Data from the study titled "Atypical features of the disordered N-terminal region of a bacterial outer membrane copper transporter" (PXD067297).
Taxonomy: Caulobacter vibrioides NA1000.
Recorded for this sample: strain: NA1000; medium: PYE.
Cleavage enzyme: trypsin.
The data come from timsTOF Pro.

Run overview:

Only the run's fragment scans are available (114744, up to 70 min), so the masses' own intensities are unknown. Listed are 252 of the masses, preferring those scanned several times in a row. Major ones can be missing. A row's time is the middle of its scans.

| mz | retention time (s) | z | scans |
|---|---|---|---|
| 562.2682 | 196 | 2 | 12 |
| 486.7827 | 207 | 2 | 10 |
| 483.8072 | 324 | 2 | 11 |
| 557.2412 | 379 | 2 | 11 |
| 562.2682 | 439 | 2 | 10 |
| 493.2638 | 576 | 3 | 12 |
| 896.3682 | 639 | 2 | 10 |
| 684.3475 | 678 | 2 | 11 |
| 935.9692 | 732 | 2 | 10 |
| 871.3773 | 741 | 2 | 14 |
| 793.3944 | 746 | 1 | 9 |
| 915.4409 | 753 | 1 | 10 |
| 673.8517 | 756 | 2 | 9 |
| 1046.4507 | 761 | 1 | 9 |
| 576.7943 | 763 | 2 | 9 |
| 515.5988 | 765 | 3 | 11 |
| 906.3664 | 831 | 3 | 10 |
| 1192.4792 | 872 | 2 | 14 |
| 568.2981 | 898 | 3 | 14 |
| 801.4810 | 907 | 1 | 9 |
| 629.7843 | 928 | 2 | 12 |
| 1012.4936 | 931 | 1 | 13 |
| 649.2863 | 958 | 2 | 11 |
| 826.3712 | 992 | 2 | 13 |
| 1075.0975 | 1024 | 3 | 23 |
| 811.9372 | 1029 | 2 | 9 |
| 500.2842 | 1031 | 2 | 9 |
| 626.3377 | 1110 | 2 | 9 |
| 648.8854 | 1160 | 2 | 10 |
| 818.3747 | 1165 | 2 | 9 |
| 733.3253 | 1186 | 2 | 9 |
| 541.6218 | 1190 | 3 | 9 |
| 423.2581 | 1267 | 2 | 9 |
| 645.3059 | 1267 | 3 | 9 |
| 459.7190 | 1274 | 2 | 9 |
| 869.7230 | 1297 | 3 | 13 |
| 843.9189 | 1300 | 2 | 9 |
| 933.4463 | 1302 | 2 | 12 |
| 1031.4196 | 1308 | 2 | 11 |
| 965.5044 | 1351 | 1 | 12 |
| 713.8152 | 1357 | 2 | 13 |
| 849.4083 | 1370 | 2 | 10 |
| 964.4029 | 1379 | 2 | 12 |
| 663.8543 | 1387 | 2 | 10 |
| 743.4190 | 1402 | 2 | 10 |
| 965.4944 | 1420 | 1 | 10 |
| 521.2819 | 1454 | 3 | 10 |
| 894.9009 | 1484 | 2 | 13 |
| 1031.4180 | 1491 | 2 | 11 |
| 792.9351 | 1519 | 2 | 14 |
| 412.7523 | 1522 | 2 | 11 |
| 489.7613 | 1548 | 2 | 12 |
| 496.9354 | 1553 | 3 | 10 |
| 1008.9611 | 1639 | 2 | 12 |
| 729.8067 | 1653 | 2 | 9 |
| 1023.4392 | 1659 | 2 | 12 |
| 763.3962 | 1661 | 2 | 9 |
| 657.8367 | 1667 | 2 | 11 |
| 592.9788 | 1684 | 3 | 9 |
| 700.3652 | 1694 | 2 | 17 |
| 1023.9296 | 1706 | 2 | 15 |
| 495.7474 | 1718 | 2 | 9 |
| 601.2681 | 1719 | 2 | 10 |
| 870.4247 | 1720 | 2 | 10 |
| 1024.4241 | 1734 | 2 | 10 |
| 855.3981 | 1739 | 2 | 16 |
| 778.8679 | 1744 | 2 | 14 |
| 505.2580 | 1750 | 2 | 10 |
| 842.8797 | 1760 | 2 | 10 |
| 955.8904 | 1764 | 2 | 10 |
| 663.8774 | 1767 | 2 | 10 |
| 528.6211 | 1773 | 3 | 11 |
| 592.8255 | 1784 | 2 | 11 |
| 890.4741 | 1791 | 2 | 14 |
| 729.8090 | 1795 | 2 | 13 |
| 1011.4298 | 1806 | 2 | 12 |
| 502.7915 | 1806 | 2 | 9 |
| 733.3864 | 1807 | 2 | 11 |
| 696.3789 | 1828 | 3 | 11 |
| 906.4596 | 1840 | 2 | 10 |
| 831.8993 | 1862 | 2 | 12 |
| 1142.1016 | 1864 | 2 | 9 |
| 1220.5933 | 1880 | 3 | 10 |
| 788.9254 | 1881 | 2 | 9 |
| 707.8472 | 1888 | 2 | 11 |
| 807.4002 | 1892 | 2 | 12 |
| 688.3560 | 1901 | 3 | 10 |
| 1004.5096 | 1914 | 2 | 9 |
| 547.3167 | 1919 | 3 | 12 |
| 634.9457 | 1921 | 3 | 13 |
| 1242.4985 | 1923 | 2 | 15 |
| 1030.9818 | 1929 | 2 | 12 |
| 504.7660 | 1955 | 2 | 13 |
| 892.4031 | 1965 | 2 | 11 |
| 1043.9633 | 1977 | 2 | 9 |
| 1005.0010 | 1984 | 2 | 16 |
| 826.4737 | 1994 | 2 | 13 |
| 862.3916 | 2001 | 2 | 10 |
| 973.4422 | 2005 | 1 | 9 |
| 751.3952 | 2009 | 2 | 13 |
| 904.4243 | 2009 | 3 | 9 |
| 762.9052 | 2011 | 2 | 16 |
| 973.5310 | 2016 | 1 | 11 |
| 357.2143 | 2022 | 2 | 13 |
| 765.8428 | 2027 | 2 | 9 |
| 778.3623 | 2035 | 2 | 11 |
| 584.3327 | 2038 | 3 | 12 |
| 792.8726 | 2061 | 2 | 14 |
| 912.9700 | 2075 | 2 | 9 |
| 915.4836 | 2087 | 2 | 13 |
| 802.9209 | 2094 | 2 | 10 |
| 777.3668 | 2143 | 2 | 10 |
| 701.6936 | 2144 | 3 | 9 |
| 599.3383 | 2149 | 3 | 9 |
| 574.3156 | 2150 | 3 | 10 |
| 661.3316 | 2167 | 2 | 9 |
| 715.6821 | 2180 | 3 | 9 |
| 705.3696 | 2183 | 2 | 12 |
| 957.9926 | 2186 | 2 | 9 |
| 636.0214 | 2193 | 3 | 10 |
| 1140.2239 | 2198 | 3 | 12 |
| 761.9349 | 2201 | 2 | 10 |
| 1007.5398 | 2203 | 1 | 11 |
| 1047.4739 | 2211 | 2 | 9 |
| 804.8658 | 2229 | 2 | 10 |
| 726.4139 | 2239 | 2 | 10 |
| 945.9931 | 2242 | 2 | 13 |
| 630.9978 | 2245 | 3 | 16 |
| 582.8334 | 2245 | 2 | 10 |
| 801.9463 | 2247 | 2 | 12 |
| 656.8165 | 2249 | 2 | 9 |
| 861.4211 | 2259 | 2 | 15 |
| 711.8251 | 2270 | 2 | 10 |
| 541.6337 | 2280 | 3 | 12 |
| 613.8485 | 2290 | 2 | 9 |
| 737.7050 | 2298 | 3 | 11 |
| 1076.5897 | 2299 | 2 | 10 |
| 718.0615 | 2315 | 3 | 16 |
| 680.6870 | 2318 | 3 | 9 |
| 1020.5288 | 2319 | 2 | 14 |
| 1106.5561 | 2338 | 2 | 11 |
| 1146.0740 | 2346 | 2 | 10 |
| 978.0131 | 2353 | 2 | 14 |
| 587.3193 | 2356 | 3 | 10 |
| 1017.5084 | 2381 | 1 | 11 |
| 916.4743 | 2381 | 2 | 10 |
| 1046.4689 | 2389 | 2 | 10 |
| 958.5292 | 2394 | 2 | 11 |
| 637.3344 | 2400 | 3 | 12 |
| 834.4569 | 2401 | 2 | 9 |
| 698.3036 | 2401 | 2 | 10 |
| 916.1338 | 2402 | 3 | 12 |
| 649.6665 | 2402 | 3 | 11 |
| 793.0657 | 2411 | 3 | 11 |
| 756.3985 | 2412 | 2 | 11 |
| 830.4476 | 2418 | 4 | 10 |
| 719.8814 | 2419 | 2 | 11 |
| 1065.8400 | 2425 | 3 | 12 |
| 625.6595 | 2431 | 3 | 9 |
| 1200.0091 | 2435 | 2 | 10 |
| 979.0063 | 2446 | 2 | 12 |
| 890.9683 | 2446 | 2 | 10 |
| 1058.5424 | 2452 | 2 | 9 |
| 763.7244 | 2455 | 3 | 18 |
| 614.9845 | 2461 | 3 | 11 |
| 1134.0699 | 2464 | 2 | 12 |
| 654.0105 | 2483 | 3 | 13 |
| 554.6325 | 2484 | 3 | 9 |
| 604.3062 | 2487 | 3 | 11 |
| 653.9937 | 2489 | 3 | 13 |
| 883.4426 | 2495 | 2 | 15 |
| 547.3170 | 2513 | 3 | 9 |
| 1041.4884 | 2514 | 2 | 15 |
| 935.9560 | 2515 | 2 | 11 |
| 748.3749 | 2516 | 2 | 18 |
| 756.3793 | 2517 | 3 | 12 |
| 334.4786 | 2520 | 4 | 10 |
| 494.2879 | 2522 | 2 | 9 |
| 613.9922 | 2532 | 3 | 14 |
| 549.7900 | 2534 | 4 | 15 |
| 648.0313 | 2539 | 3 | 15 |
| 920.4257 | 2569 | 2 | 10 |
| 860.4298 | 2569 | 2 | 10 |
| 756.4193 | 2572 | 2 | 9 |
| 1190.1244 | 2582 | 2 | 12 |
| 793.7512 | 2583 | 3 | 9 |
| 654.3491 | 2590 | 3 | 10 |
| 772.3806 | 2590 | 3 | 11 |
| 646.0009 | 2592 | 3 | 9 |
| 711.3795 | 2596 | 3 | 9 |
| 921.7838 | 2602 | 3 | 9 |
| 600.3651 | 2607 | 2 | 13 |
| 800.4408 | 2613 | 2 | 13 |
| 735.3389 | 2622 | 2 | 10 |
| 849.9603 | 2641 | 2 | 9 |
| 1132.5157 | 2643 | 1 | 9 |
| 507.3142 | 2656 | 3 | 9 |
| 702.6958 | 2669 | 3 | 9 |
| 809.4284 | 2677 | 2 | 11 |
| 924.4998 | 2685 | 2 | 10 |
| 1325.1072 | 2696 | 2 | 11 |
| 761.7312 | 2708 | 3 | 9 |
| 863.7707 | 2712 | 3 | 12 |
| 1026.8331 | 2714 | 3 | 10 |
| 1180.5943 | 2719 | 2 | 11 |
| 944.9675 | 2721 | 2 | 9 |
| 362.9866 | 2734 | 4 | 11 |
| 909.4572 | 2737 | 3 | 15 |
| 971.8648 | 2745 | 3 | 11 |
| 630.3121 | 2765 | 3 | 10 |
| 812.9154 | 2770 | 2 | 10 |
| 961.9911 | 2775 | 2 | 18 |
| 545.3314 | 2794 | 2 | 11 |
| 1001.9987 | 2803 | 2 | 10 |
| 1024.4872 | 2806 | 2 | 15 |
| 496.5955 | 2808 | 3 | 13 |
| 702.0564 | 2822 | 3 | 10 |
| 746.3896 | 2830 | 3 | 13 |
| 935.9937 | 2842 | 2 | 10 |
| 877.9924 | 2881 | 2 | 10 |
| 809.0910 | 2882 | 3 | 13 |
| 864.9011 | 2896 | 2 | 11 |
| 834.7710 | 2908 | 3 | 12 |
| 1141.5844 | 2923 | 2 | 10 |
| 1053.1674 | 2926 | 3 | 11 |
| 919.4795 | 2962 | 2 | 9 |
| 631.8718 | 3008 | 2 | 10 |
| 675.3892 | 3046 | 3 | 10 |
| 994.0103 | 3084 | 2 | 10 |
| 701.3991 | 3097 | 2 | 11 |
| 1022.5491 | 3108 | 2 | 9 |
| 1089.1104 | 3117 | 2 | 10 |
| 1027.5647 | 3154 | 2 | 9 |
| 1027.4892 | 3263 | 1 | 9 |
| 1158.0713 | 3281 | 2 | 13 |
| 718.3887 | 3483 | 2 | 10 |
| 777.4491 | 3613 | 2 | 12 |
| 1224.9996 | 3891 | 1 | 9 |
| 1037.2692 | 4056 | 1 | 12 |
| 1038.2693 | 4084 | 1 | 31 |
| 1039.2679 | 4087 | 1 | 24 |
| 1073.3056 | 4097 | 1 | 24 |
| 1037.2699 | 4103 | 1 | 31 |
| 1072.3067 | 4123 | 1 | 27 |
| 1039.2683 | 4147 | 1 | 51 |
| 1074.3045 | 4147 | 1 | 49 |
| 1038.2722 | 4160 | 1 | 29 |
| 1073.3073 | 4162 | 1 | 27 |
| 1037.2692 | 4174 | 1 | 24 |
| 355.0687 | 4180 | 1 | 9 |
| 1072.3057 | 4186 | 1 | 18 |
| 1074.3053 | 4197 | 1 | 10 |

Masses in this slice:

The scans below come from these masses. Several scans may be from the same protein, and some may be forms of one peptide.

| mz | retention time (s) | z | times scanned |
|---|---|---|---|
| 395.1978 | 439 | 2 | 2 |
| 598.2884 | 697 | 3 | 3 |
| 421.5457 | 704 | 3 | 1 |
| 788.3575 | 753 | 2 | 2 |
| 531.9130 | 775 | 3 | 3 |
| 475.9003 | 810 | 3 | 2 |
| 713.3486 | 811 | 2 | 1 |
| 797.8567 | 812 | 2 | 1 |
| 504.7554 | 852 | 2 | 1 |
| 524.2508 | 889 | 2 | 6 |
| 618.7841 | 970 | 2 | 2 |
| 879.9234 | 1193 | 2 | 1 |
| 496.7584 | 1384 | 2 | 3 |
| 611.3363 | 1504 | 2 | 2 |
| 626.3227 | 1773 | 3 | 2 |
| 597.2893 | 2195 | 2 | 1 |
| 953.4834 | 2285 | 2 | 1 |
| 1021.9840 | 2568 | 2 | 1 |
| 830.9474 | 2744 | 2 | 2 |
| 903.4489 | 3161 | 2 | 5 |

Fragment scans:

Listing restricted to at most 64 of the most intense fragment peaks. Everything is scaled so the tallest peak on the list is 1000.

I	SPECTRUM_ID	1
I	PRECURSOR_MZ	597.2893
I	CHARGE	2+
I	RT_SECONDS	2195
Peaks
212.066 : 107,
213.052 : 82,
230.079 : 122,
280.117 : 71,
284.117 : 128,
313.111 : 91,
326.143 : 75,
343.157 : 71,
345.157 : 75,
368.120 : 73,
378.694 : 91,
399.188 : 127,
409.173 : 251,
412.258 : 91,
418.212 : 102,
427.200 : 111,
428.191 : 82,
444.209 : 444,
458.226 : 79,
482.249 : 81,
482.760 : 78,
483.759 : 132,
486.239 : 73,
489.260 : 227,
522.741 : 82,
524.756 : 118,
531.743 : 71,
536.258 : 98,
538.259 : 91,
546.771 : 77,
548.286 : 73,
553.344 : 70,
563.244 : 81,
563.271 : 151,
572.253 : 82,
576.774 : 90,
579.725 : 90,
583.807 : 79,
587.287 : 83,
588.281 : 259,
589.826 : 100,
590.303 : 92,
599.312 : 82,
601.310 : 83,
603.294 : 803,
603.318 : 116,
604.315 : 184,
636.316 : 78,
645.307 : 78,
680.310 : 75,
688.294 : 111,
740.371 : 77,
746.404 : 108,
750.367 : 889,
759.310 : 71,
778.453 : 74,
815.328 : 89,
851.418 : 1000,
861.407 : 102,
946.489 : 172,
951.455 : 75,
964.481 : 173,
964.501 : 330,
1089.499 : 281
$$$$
Ions assigned: -
Sequences that fit: unassigned

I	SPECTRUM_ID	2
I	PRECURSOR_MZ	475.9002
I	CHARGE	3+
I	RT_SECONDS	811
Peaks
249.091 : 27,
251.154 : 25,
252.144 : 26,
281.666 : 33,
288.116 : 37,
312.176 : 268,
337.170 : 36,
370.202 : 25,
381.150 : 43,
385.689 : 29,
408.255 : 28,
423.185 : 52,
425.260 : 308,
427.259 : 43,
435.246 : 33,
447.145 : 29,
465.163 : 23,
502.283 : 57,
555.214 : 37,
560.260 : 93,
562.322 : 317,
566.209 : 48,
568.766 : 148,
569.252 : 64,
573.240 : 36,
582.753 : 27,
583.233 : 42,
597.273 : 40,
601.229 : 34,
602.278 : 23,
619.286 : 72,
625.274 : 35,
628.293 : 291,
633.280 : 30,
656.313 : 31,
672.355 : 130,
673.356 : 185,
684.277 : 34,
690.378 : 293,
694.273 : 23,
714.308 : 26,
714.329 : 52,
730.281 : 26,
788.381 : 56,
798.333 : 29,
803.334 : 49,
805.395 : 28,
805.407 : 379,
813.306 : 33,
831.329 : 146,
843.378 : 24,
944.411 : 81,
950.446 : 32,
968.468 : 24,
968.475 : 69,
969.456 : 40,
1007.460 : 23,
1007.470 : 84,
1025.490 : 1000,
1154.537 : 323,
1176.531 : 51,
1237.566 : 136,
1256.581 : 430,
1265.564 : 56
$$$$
Ions assigned: 312.176 [y2 +HR]; 425.260 [y3 +L]; 562.322 [y4 +H]; 281.666 [y4 2+]; 690.378 [y5 +Q]; 805.407 [y6 +D]; 968.468 [y7 +Y]; 1025.490 [y8 +G]; 1154.537 [y9 +E]; 628.293 [y10 2+ +T]; 673.356 [y5-NH3]; 788.381 [y6-NH3]; 950.446 [y7-H2O]; 1007.470 [y8-H2O]; 568.766 [y9-H2O 2+]; 569.252 [y9-NH3 2+]; 1237.566 [y10-H2O]; 619.286 [y10-H2O 2+]; 288.116 [internal-TEG]; 381.150 [internal-DQH]; 465.163 [internal-EGYD]
Sequences that fit:
* AVTEGYDQHLHR, 99%
From: Aminotransferase class I family protein (CCNA_02244, A0A0H3C9C3)

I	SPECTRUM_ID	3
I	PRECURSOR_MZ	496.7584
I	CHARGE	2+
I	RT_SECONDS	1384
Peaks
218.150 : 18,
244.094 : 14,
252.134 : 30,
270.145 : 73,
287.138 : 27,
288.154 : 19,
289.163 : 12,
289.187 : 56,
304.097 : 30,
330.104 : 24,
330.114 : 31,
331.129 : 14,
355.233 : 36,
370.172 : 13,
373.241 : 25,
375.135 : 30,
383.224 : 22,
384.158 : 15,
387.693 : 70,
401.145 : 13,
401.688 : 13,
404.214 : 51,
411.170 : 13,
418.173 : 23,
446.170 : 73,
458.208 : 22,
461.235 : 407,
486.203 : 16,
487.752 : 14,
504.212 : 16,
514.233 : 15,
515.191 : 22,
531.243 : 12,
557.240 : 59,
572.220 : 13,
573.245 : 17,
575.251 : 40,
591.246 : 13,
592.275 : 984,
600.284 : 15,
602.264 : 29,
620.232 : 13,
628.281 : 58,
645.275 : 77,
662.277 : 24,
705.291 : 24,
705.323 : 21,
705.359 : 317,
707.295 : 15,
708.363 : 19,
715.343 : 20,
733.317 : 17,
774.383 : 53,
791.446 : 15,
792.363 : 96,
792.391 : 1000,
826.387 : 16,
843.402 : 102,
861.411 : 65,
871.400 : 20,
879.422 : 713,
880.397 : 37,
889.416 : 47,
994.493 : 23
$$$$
Ions assigned: 218.150 [y2 +AK]; 289.187 [y3 +A]; 404.214 [y4 +D]; 461.235 [y5 +G]; 592.275 [y6 +M]; 705.359 [y7 +I]; 792.391 [y8 +S]; 879.422 [y9 +S]; 288.154 [b3 +LSS]; 575.251 [y6-NH3]; 774.383 [y8-H2O]; 387.693 [y8-H2O 2+]; 861.411 [y9-H2O]; 270.145 [b3-H2O]; 383.224 [b4-H2O]; 487.752 [prec-H2O 2+]; 244.094 [internal-GDA]; 304.097 [internal-MGD]; 375.135 [internal-MGDA]
Sequences that fit:
* LSSIMGDAAK, 99%
From: Sec-independent protein translocase protein TatA (tatA, B8GX57)

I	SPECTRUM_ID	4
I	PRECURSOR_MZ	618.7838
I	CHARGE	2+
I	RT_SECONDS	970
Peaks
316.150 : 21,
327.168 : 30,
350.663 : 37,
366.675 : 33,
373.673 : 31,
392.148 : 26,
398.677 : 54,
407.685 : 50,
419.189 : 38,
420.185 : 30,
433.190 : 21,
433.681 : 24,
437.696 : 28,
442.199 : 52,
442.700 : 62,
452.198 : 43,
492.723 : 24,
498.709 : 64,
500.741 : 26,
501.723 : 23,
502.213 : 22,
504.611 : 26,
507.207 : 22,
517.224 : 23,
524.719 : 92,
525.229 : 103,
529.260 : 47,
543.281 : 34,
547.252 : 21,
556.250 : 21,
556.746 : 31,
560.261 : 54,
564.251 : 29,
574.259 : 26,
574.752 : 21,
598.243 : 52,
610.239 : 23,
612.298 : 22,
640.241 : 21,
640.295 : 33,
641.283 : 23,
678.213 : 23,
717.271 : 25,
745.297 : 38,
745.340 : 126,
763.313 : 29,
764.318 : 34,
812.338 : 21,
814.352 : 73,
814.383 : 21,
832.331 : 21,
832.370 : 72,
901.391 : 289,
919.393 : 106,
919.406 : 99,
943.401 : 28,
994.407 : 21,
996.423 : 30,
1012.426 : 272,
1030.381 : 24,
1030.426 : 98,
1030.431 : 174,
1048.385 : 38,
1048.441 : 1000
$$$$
Ions assigned: 529.260 [b5]; 745.340 [b7 +ES]; 832.370 [b8 +S]; 919.406 [b9 +S]; 1048.441 [b10 +E]; 524.719 [b10 2+]; 574.259 [b11 2+ +V]; 640.295 [b6-H2O]; 641.283 [b6-NH3]; 814.352 [b8-H2O]; 407.685 [b8-H2O 2+]; 901.391 [b9-H2O]; 1030.431 [b10-H2O]; 316.150 [internal-SEV]
Sequences that fit:
* DGLKDESSSEVA, 99%
From: Sec-independent protein translocase protein TatA (tatA, B8GX57)

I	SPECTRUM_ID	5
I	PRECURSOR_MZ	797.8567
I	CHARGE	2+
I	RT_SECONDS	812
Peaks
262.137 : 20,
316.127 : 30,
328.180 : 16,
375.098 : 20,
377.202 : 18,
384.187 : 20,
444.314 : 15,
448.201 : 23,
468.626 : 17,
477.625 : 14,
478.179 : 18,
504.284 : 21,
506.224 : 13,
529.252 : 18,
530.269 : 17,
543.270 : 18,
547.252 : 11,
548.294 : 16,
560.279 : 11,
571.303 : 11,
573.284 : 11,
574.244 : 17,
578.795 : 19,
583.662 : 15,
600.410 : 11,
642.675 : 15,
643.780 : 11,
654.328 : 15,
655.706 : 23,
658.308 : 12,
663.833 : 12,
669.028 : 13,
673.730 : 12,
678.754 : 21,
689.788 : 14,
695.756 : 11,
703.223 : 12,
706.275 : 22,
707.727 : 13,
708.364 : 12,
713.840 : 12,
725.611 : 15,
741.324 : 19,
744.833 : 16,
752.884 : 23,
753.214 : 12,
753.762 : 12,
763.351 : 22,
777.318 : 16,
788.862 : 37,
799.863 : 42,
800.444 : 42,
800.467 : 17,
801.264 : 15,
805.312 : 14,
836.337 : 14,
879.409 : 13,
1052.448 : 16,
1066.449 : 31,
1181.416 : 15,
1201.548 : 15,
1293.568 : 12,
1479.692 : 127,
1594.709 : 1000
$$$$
Ions assigned: -
Sequences that fit: unknown

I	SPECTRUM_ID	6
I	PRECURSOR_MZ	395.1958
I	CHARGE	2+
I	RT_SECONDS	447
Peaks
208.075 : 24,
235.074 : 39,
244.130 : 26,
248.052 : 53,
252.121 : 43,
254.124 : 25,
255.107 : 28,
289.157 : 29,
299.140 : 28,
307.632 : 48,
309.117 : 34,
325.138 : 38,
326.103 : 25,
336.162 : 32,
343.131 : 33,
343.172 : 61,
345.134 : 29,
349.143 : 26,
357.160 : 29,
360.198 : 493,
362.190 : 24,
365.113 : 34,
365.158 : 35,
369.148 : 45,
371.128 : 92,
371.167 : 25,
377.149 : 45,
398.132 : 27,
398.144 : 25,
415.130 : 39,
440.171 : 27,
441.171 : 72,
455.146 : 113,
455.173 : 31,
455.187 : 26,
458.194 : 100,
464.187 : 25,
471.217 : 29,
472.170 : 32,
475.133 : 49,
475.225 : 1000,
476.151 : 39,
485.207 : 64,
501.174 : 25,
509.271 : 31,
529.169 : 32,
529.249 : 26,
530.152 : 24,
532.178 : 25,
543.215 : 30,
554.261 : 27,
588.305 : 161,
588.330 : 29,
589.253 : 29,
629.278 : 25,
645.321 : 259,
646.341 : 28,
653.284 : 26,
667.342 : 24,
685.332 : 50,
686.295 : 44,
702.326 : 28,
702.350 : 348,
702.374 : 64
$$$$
Ions assigned: 360.198 [y3 +NAR]; 475.225 [y4 +D]; 588.305 [y5 +I]; 645.321 [y6 +G]; 702.350 [y7 +G]; 343.172 [y3-NH3]; 458.194 [y4-NH3]; 685.332 [y7-NH3]
Sequences that fit:
* SGGIDNAR, 99%
From: Aminotransferase class I family protein (CCNA_02244, A0A0H3C9C3)

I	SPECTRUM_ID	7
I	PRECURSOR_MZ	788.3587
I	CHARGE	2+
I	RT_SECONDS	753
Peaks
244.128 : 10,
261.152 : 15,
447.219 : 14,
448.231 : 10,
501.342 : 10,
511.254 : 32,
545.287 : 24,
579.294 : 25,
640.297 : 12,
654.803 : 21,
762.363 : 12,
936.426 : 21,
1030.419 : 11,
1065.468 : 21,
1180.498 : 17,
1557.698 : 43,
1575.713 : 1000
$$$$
Ions assigned: 261.152 [y2 +NK]; 447.219 [y4 +AD]; 762.363 [y7 +SEV]; 936.426 [y9 +SS]; 1065.468 [y10 +E]; 1180.498 [y11 +D]; 654.803 [y12 2+ +K]; 511.254 [b5]; 640.297 [b6 +E]; 1030.419 [b10]; 244.128 [y2-NH3]; 1575.713 [prec]
Sequences that fit:
* D[Dehydrated]GLKDESSSEVADNK, 40%
From: Sec-independent protein translocase protein TatA (tatA, B8GX57), if the peptide is right

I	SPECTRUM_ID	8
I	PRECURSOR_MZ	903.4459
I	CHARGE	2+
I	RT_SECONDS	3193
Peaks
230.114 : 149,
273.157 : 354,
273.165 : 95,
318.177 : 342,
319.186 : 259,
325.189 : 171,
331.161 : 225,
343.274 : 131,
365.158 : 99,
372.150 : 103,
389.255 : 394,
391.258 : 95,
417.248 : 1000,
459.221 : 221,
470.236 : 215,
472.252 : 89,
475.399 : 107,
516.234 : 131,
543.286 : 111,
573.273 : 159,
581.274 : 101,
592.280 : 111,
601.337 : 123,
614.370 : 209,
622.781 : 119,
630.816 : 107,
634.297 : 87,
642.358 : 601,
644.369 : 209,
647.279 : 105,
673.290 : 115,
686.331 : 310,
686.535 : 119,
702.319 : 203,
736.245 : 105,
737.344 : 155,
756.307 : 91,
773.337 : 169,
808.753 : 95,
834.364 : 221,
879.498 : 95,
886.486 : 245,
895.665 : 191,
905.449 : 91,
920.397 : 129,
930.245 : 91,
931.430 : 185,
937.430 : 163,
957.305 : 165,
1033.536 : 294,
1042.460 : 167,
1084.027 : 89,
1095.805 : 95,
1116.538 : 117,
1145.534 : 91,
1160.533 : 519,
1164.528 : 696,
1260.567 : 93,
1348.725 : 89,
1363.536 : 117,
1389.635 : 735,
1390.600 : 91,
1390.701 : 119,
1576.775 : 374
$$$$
Ions assigned: 230.114 [y2 +PN]; 331.161 [y3 +T]; 459.221 [y4 +Q]; 573.273 [y5 +N]; 702.319 [y6 +E]; 773.337 [y7 +A]; 920.397 [y8 +F]; 1164.528 [y10 +PF]; 1389.635 [y13 +PGA]; 318.177 [b3 +VAF]; 417.248 [b4 +V]; 642.358 [b7 +PGA]; 886.486 [b9 +PF]; 1033.536 [b10 +F]; 1576.775 [b15]; 756.307 [y7-NH3]; 389.255 [a4]; 372.150 [internal-ENQ]; 470.236 [internal-PGAPF]
Sequences that fit:
* VAFVPGAPFFAENQTPN, 99%
From: Aminotransferase class I family protein (CCNA_02244, A0A0H3C9C3)

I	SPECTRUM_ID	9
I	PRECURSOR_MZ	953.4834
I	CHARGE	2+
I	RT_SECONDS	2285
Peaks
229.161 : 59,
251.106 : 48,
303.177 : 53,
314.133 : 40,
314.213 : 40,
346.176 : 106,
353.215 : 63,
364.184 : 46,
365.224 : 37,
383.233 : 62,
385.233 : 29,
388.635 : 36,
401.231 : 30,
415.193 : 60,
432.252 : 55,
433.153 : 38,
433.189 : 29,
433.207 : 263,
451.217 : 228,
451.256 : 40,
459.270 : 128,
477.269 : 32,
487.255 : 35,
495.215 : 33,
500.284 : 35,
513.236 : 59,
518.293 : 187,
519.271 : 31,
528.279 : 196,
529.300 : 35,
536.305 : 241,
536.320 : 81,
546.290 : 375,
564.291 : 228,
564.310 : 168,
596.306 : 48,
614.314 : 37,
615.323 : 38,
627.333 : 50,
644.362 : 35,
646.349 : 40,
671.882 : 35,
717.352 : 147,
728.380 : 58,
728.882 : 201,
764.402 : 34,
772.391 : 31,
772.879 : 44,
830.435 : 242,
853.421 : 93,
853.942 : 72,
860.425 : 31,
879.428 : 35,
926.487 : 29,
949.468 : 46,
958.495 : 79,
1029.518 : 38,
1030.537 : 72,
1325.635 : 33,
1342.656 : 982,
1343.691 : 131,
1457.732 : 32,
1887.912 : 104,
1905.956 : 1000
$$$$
Ions assigned: 303.177 [y2 +QR]; 459.270 [y4 +GV]; 717.352 [y6 +EE]; 830.435 [y7 +I]; 958.495 [y8 +Q]; 1029.518 [y9 +A]; 1342.656 [y12 +PTD]; 728.380 [y13 2+ +L]; 853.421 [y15 2+ +YS]; 364.184 [b3 +LSY]; 451.217 [b4 +S]; 1325.635 [y12-NH3]; 346.176 [b3-H2O]; 433.207 [b4-H2O]; 546.290 [b5-H2O]; 1905.956 [prec]; 314.133 [internal-PTD]
Sequences that fit:
* LSYSLPTDAQIEEGVQR, 99%
From: Aminotransferase class I family protein (CCNA_02244, A0A0H3C9C3)

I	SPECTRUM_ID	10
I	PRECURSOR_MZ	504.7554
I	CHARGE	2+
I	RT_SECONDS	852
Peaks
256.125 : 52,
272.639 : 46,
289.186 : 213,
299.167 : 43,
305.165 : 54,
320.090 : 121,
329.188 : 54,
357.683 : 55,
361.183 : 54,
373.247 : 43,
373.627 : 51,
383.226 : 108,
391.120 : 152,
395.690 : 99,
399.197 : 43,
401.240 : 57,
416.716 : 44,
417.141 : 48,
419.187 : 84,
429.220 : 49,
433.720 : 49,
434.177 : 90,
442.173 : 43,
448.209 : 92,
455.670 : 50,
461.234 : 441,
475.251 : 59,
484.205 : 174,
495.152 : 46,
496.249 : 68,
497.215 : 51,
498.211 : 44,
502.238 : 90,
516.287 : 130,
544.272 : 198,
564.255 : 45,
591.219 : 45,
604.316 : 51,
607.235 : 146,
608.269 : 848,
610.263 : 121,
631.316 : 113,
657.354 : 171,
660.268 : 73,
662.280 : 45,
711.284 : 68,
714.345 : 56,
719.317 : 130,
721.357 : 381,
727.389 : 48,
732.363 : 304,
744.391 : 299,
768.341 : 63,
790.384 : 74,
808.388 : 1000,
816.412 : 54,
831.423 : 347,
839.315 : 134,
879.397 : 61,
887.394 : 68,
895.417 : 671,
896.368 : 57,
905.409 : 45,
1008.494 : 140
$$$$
Relative to scan 3, the neutral mass is about 15.99 Da heavier. Shared peaks include that scan's y3 and y5. Moved by the same mass: scan 3's y6 to 608.269, y7 to 721.357, y8 to 808.388, y9 to 895.417.
Ions assigned: 289.186 [y3 +AAK]; 461.234 [y5 +GD]; 608.269 [y6 +M[Oxidation]]; 721.357 [y7 +I]; 361.183 [y7 2+]; 808.388 [y8 +S]; 895.417 [y9 +S]; 448.209 [y9 2+]; 401.240 [b4]; 544.272 [y6-CH4SO]; 657.354 [y7-CH4SO]; 744.391 [y8-CH4SO]; 790.384 [y8-H2O]; 395.690 [y8-H2O 2+]; 831.423 [y9-CH4SO]; 383.226 [b4-H2O]; 496.249 [prec-NH3 2+]; 1008.494 [prec]; 320.090 [internal-M[Oxidation]GD]
Sequences that fit:
* LSSIM[Oxidation]GDAAK, 99%
From: Sec-independent protein translocase protein TatA (tatA, B8GX57)
Further peaks fit a co-eluting peptide: MM[Oxidation]TDNNIR, 2+, precursor 505.72. Ions: 516.287 [y4]; 631.316 [y5]; 732.363 [y6]; 879.397 [y7]

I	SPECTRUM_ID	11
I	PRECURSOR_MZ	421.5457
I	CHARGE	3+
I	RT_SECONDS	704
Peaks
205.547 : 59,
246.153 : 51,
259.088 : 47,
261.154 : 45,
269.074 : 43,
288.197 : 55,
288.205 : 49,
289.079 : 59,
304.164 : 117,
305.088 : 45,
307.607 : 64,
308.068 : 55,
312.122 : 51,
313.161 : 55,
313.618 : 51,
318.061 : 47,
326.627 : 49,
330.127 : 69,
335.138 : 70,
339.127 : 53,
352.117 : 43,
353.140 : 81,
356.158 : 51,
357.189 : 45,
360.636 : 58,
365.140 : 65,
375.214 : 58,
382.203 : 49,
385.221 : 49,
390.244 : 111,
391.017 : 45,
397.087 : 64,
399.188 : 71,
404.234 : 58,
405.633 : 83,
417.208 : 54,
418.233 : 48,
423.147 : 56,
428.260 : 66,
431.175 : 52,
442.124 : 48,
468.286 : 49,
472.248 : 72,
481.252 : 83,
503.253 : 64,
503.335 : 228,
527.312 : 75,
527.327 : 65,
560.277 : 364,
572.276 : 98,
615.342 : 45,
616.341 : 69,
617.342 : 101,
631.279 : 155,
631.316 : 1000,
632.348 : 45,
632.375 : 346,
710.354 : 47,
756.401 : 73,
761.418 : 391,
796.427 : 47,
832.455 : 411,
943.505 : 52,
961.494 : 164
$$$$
Ions assigned: 390.244 [y3 +RKS]; 503.335 [y4 +L]; 632.375 [y5 +E]; 761.418 [y6 +E]; 832.455 [y7 +A]; 961.494 [y8 +E]; 481.252 [y8 2+]; 431.175 [b4]; 615.342 [y5-NH3]; 472.248 [y8-H2O 2+]; 572.276 [y10-H2O 2+]; 527.327 [internal-ELRK]
Sequences that fit:
* TEAEAEELRKS, 99%
From: Sec-independent protein translocase protein TatA (tatA, B8GX57)

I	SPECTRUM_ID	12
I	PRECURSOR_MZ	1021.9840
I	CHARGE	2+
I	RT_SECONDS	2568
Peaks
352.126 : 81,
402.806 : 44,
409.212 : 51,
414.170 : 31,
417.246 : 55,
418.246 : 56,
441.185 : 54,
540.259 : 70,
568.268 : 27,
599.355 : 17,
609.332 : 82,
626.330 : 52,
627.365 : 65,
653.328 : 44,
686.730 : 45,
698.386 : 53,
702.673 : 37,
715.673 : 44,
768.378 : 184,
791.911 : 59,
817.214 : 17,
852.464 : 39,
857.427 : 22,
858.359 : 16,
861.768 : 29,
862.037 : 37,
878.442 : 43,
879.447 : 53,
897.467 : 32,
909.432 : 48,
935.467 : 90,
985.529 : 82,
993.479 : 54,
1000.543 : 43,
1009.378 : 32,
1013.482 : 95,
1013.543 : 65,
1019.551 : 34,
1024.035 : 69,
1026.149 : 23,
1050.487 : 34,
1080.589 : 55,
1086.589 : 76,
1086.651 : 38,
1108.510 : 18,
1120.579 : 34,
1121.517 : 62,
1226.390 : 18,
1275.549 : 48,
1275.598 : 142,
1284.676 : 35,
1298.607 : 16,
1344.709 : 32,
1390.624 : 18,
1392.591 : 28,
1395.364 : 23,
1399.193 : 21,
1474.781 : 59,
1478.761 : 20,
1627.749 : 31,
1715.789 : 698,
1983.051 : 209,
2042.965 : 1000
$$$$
Ions assigned: 417.246 [y3 +EIR]; 878.442 [y8]; 935.467 [y9 +G]; 1050.487 [y10 +D]; 1121.517 [y11 +A]; 1275.598 [y13 +PG]; 1390.624 [y14 +D]; 1715.789 [y17 +PDL]; 540.259 [b5]; 768.378 [b7 +LD]; 993.479 [b10 +PGA]; 1108.510 [b11 +D]; 1013.482 [prec-NH3 2+]; 2042.965 [prec]
Sequences that fit:
* LDVPDLDPGADGTMTAGEIR, 90%
From: Ribonuclease T2 (CCNA_00030, A0A0H3C3L9)

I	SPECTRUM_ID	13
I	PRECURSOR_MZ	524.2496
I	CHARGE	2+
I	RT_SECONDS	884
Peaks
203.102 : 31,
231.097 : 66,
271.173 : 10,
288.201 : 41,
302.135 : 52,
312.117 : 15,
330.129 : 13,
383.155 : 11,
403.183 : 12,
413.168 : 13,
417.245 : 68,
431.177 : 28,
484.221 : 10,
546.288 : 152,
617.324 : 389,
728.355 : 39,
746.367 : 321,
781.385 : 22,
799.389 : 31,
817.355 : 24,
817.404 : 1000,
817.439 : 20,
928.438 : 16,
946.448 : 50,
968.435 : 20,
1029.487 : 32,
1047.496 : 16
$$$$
Compared with scan 11, this peptide measures about 215.13 Da lighter. The peaks in common include that scan's b4. Moved by the same mass: that scan's y4 to 288.201 (y2 here), y5 to 417.245 (y3 here), y6 to 546.288 (y4 here), y7 to 617.324 (y5 here), y8 to 746.367 (y6 here).
Ions assigned: 288.201 [y2 +LR]; 417.245 [y3 +E]; 546.288 [y4 +E]; 617.324 [y5 +A]; 746.367 [y6 +E]; 817.404 [y7 +A]; 946.448 [y8 +E]; 231.097 [b2 +TE]; 302.135 [b3 +A]; 431.177 [b4 +E]; 271.173 [y2-NH3]; 728.355 [y6-H2O]; 799.389 [y7-H2O]; 928.438 [y8-H2O]; 413.168 [b4-H2O]; 203.102 [a2]; 403.183 [a4]; 1047.496 [prec]; 312.117 [internal-EAE-H2O]; 330.129 [internal-EAE]
Sequences that fit:
* TEAEAEELR, 99%
From: Sec-independent protein translocase protein TatA (tatA, B8GX57)

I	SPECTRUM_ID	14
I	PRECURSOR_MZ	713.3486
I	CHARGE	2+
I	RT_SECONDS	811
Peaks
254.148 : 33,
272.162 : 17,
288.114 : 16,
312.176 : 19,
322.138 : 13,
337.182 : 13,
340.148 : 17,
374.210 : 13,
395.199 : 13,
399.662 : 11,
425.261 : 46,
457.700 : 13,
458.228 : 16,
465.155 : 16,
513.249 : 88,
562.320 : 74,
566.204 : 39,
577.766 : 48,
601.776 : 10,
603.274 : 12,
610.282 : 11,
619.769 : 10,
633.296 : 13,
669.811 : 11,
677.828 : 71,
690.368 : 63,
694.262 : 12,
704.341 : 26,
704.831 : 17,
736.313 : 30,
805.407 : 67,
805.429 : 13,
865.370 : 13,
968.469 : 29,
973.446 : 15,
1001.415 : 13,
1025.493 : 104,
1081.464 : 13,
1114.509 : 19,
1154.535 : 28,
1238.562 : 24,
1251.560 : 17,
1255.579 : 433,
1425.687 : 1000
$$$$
Same neutral mass as scan 2, in a different charge state and at about the same time. Recurring here: that scan's y2, y3, y4, y5, y6, y7, y8 and y9.
Ions assigned: 312.176 [y2 +HR]; 425.261 [y3 +L]; 562.320 [y4 +H]; 690.368 [y5 +Q]; 805.407 [y6 +D]; 968.469 [y7 +Y]; 1025.493 [y8 +G]; 513.249 [y8 2+]; 1154.535 [y9 +E]; 577.766 [y9 2+]; 1255.579 [y10 +T]; 677.828 [y11 2+ +V]; 272.162 [b3 +AVT]; 458.228 [b5 +EG]; 736.313 [b7 +YD]; 1001.415 [b9 +QH]; 1114.509 [b10 +L]; 1251.560 [b11 +H]; 1238.562 [y10-NH3]; 619.769 [y10-NH3 2+]; 254.148 [b3-H2O]; 603.274 [b6-H2O]; 704.341 [prec-H2O 2+]; 704.831 [prec-NH3 2+]; 1425.687 [prec]
Sequences that fit:
* AVTEGYDQHLHR, 99%
From: Aminotransferase class I family protein (CCNA_02244, A0A0H3C9C3)

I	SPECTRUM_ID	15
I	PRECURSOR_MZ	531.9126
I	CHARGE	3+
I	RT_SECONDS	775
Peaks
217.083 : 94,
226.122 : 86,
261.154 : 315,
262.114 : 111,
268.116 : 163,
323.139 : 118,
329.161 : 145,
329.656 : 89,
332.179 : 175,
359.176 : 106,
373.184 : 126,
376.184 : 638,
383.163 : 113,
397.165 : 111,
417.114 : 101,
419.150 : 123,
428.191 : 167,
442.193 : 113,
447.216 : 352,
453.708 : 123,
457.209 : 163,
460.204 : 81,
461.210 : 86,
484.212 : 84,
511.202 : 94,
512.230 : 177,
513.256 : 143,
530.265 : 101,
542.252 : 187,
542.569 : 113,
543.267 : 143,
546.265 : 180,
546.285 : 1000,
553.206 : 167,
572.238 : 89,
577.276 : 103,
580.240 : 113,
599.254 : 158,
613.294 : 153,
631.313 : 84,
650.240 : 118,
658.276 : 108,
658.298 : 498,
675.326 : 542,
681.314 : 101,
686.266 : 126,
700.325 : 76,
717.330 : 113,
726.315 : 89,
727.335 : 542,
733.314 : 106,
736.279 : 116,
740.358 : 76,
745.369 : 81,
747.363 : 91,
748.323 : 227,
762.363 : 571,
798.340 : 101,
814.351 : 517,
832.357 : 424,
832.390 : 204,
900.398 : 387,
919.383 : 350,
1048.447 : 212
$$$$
Ions assigned: 261.154 [y2 +NK]; 376.184 [y3 +D]; 447.216 [y4 +A]; 546.285 [y5 +V]; 675.326 [y6 +E]; 762.363 [y7 +S]; 658.298 [b6]; 329.656 [b6 2+]; 832.357 [b8 +SS]; 919.383 [b9 +S]; 460.204 [b9 2+]; 1048.447 [b10 +E]; 329.161 [y6-H2O 2+]; 512.230 [b5-NH3]; 727.335 [b7-H2O]; 814.351 [b8-H2O]; 658.276 [b13-H2O 2+]
Sequences that fit:
* DGLKDESSSEVADNK, 98%
From: Sec-independent protein translocase protein TatA (tatA, B8GX57)

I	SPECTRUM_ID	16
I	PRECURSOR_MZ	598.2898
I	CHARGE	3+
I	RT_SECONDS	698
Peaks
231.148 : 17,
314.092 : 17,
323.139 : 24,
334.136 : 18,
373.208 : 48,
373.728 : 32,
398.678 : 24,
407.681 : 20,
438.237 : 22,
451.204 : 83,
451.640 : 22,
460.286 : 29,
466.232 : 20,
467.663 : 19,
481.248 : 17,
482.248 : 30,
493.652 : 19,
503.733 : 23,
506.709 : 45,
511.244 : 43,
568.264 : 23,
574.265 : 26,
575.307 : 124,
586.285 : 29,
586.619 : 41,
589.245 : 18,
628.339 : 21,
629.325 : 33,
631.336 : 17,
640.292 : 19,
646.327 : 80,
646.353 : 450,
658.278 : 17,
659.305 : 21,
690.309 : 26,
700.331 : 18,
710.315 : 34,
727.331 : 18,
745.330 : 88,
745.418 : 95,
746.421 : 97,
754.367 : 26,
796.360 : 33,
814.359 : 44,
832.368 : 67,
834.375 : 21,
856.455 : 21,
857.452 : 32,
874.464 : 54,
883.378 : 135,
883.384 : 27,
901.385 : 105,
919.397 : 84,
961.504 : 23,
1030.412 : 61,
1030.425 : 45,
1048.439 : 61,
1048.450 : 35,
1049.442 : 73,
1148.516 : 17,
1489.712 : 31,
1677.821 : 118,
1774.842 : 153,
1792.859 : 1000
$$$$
Compared with scan 15, the neutral mass is about 199.13 Da heavier. Recurring here: that scan's b8, b9 and b10. Moved by the same mass: that scan's y2 to 460.286 (y4 here), y3 to 575.307 (y5 here), y4 to 646.353 (y6 here), y5 to 745.418 (y7 here), y6 to 874.464 (y8 here).
Ions assigned: 460.286 [y4]; 575.307 [y5 +D]; 646.353 [y6 +A]; 745.418 [y7 +V]; 373.208 [y7 2+]; 874.464 [y8 +E]; 961.504 [y9 +S]; 481.248 [y9 2+]; 690.309 [y13 2+]; 754.367 [y14 2+ +K]; 1677.821 [y16 +GL]; 745.330 [b7]; 832.368 [b8 +S]; 919.397 [b9 +S]; 1048.439 [b10 +E]; 574.265 [b11 2+ +V]; 628.339 [y6-H2O]; 629.325 [y6-NH3]; 856.455 [y8-H2O]; 857.452 [y8-NH3]; 1489.712 [y14-H2O]; 511.244 [b5-H2O]; 640.292 [b6-H2O]; 727.331 [b7-H2O]; 814.359 [b8-H2O]; 407.681 [b8-H2O 2+]; 901.385 [b9-H2O]; 451.204 [b9-H2O 2+]; 1030.425 [b10-H2O]; 658.278 [b13-H2O 2+]; 1792.859 [prec]; 1049.442 [b10 iso1]
Sequences that fit:
* DGLKDESSSEVADNKAK, 95%
From: Sec-independent protein translocase protein TatA (tatA, B8GX57)

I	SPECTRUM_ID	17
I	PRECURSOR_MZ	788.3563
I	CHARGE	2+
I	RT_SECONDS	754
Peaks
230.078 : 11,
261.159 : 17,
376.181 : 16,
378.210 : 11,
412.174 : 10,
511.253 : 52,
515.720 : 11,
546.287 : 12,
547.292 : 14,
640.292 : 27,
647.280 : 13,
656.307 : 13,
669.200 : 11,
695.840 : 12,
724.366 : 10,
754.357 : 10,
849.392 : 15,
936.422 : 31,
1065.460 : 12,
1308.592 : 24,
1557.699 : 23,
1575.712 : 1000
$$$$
Compared with scan 15, the neutral mass is about 18.02 Da lighter. The peaks in common include that scan's y2, y3 and y5. Moved by the same mass: that scan's b6 to 640.292.
Ions assigned: 261.159 [y2 +NK]; 376.181 [y3 +D]; 546.287 [y5 +VA]; 849.392 [y8 +SSE]; 936.422 [y9 +S]; 1065.460 [y10 +E]; 1308.592 [y12 +KD]; 511.253 [b5]; 640.292 [b6 +E]; 515.720 [b10 2+]; 378.210 [b4-H2O]; 1575.712 [prec]
Sequences that fit:
* D[Dehydrated]GLKDESSSEVADNK, 85%
From: Sec-independent protein translocase protein TatA (tatA, B8GX57)

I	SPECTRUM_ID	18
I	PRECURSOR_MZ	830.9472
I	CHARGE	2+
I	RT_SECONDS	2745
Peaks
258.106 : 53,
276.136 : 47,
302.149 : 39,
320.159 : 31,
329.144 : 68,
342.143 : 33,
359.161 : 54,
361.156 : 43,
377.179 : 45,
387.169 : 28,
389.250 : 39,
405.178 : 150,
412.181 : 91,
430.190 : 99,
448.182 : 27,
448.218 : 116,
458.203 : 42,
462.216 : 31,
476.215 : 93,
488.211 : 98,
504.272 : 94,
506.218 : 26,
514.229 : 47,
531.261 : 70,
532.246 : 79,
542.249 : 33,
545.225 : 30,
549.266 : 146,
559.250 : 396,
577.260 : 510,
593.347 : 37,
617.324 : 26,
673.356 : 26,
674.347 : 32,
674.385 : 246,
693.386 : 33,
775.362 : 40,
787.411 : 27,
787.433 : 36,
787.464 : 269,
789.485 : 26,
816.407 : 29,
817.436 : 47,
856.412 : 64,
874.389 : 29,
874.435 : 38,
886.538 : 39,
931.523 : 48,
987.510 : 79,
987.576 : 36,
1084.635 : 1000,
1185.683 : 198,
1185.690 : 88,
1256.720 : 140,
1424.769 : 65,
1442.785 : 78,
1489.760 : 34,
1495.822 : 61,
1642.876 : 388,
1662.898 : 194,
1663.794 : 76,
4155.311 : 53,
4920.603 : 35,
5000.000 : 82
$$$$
Ions assigned: 389.250 [y3 +ITR]; 504.272 [y4 +D]; 674.385 [y6 +GL]; 787.464 [y7 +L]; 886.538 [y8 +V]; 987.576 [y9 +T]; 1084.635 [y10 +P]; 1185.683 [y11 +T]; 593.347 [y11 2+]; 1256.720 [y12 +A]; 693.386 [y13 2+ +E]; 1442.785 [y14 +G]; 276.136 [b3 +FAG]; 405.178 [b4 +E]; 476.215 [b5 +A]; 577.260 [b6 +T]; 775.362 [b8 +PT]; 874.435 [b9 +V]; 987.510 [b10 +L]; 1424.769 [y14-H2O]; 1495.822 [y15-H2O]; 387.169 [b4-H2O]; 458.203 [b5-H2O]; 559.250 [b6-H2O]; 856.412 [b9-H2O]; 377.179 [a4]; 448.218 [a5]; 549.266 [a6]; 258.106 [internal-AGE]; 329.144 [internal-AGEA]
Sequences that fit:
* FAGEATPTVLGLDITR, 99%
From: Aminotransferase class I family protein (CCNA_02244, A0A0H3C9C3)

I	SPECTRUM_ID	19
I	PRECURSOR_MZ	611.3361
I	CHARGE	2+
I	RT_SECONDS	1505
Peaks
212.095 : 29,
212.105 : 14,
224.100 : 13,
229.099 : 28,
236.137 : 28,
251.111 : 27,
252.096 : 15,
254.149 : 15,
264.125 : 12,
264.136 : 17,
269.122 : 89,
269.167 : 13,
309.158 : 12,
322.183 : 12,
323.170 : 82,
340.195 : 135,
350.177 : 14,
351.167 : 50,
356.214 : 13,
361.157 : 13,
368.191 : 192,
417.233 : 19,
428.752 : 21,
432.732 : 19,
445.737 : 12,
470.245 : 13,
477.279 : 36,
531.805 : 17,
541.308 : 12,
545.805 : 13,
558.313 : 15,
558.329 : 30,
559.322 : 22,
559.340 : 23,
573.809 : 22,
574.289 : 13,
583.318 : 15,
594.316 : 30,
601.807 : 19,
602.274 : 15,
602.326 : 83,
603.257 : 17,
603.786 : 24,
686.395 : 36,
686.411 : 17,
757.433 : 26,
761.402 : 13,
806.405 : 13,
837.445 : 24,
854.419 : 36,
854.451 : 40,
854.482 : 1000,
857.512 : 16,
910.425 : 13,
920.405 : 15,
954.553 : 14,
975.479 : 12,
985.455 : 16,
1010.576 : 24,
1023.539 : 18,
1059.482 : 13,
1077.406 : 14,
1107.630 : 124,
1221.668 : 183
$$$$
Ions assigned: 558.329 [y5]; 686.395 [y6 +Q]; 757.433 [y7 +A]; 854.482 [y8 +P]; 477.279 [y9 2+ +V]; 1010.576 [y10 +G]; 1107.630 [y11 +P]; 212.105 [b2 +NP]; 269.122 [b3 +G]; 368.191 [b4 +V]; 541.308 [y5-NH3]; 837.445 [y8-NH3]; 545.805 [y11-NH3 2+]; 251.111 [b3-H2O]; 252.096 [b3-NH3]; 350.177 [b4-H2O]; 351.167 [b4-NH3]; 340.195 [a4]; 602.326 [prec-H2O 2+]; 1221.668 [prec]; 254.149 [internal-PGV]
Sequences that fit:
* NPGVPAQGLNVR, 99%
From: Ribonuclease T2 (CCNA_00030, A0A0H3C3L9)

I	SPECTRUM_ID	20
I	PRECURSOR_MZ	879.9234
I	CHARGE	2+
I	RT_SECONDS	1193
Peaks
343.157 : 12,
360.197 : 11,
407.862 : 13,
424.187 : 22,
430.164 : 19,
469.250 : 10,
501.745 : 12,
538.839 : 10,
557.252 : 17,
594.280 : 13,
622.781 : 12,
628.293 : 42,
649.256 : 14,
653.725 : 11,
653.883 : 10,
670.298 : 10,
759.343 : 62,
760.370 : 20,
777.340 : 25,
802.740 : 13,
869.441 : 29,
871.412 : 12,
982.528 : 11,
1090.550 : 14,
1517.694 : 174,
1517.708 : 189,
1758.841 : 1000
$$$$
Ions assigned: 360.197 [y3 +ANR]; 777.340 [y6 +QC[Carbamidomethyl]E]; 1517.708 [y13]; 759.343 [y13 2+]; 670.298 [b7]; 869.441 [b9 +KA]; 982.528 [b10 +I]; 594.280 [y10-NH3 2+]; 871.412 [prec-NH3 2+]; 1758.841 [prec]; 628.293 [internal-PESDKA]
Sequences that fit:
* AGIPESDKAIQC[Carbamidomethyl]EANR, 90%
From: Ribonuclease T2 (CCNA_00030, A0A0H3C3L9)

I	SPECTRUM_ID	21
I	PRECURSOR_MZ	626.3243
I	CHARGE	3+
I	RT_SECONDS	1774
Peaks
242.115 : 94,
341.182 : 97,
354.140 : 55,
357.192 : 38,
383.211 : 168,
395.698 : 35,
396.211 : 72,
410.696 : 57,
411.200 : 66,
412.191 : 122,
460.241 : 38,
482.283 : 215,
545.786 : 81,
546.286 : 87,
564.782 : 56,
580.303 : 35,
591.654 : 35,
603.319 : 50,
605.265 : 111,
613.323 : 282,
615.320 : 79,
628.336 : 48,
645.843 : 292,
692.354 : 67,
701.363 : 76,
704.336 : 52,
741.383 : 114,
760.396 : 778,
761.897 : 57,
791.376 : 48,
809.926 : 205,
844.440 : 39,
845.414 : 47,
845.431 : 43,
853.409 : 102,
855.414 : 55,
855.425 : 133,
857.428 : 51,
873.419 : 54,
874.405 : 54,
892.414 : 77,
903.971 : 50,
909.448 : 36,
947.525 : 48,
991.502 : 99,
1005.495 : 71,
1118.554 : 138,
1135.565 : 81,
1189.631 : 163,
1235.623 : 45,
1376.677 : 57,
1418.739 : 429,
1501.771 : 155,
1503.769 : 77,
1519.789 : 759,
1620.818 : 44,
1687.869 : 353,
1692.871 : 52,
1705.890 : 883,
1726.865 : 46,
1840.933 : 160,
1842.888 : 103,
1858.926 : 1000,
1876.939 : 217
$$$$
Ions assigned: 383.211 [y3 +AHR]; 482.283 [y4 +V]; 613.323 [y5 +M]; 741.383 [y6 +Q]; 855.425 [y7 +N]; 628.336 [y11 2+]; 1620.818 [y14 +DLH]; 909.448 [b9]; 354.140 [b4-H2O]; 605.265 [b6-NH3]; 704.336 [b7-NH3]; 791.376 [b8-NH3]; 395.698 [b8-H2O 2+]; 892.414 [b9-NH3]; 1005.495 [b10-NH3]; 1118.554 [b11-H2O]; 1876.939 [prec]
Sequences that fit:
* QGADLHVSTINQMVAHR, 90%
From: Aminotransferase class I family protein (CCNA_02244, A0A0H3C9C3)
Further peaks fit a co-eluting peptide: ATSVTQTVVAERPFTDR, 3+, precursor 626.66. Ions: 460.241 [b5]; 1189.631 [y10]; 1418.739 [y12]; 1519.789 [y13]; 1705.890 [y15]

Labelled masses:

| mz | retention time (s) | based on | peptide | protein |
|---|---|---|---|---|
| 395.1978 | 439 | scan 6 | SGGIDNAR | Aminotransferase class I family protein (A0A0H3C9C3) |
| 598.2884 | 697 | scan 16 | DGLKDESSSEVADNKAK | tatA |
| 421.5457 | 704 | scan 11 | TEAEAEELRKS | tatA |
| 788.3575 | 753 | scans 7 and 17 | D[Dehydrated]GLKDESSSEVADNK | tatA |
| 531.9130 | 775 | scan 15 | DGLKDESSSEVADNK | tatA |
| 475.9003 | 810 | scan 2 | AVTEGYDQHLHR | Aminotransferase class I family protein (A0A0H3C9C3) |
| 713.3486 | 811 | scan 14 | AVTEGYDQHLHR | Aminotransferase class I family protein (A0A0H3C9C3) |
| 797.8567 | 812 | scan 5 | unknown | - |
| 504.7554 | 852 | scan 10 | LSSIM[Oxidation]GDAAK | tatA |
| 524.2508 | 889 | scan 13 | TEAEAEELR | tatA |
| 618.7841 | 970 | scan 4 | DGLKDESSSEVA | tatA |
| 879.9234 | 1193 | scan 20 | AGIPESDKAIQC[Carbamidomethyl]EANR | Ribonuclease T2 (A0A0H3C3L9) |
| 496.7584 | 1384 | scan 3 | LSSIMGDAAK | tatA |
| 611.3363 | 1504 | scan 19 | NPGVPAQGLNVR | Ribonuclease T2 (A0A0H3C3L9) |
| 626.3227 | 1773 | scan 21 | QGADLHVSTINQMVAHR | Aminotransferase class I family protein (A0A0H3C9C3) |
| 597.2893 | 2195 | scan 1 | unknown | - |
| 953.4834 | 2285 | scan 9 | LSYSLPTDAQIEEGVQR | Aminotransferase class I family protein (A0A0H3C9C3) |
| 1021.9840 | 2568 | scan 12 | LDVPDLDPGADGTMTAGEIR | Ribonuclease T2 (A0A0H3C3L9) |
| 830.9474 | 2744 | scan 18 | FAGEATPTVLGLDITR | Aminotransferase class I family protein (A0A0H3C9C3) |
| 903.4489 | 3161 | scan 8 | VAFVPGAPFFAENQTPN | Aminotransferase class I family protein (A0A0H3C9C3) |

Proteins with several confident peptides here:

- Scans 2, 6, 8, 9, 14, 18 and 21: 6 peptides of Aminotransferase class I family protein (CCNA_02244, A0A0H3C9C3). These scans cover residues 234-257, 292-320, 378-394 and 398-414 of its 425 residues.
- Scans 3, 4, 10, 11, 13, 15, 16 and 17: 6 peptides of Sec-independent protein translocase protein TatA (tatA, B8GX57). These scans cover residues 26-35, 42-58 and 64-74 of its 74 residues. Scan 7 may belong here too.
- Scans 12, 19 and 20: 3 peptides of Ribonuclease T2 (CCNA_00030, A0A0H3C3L9). These scans cover residues 73-88, 162-181 and 188-199 of its 244 residues.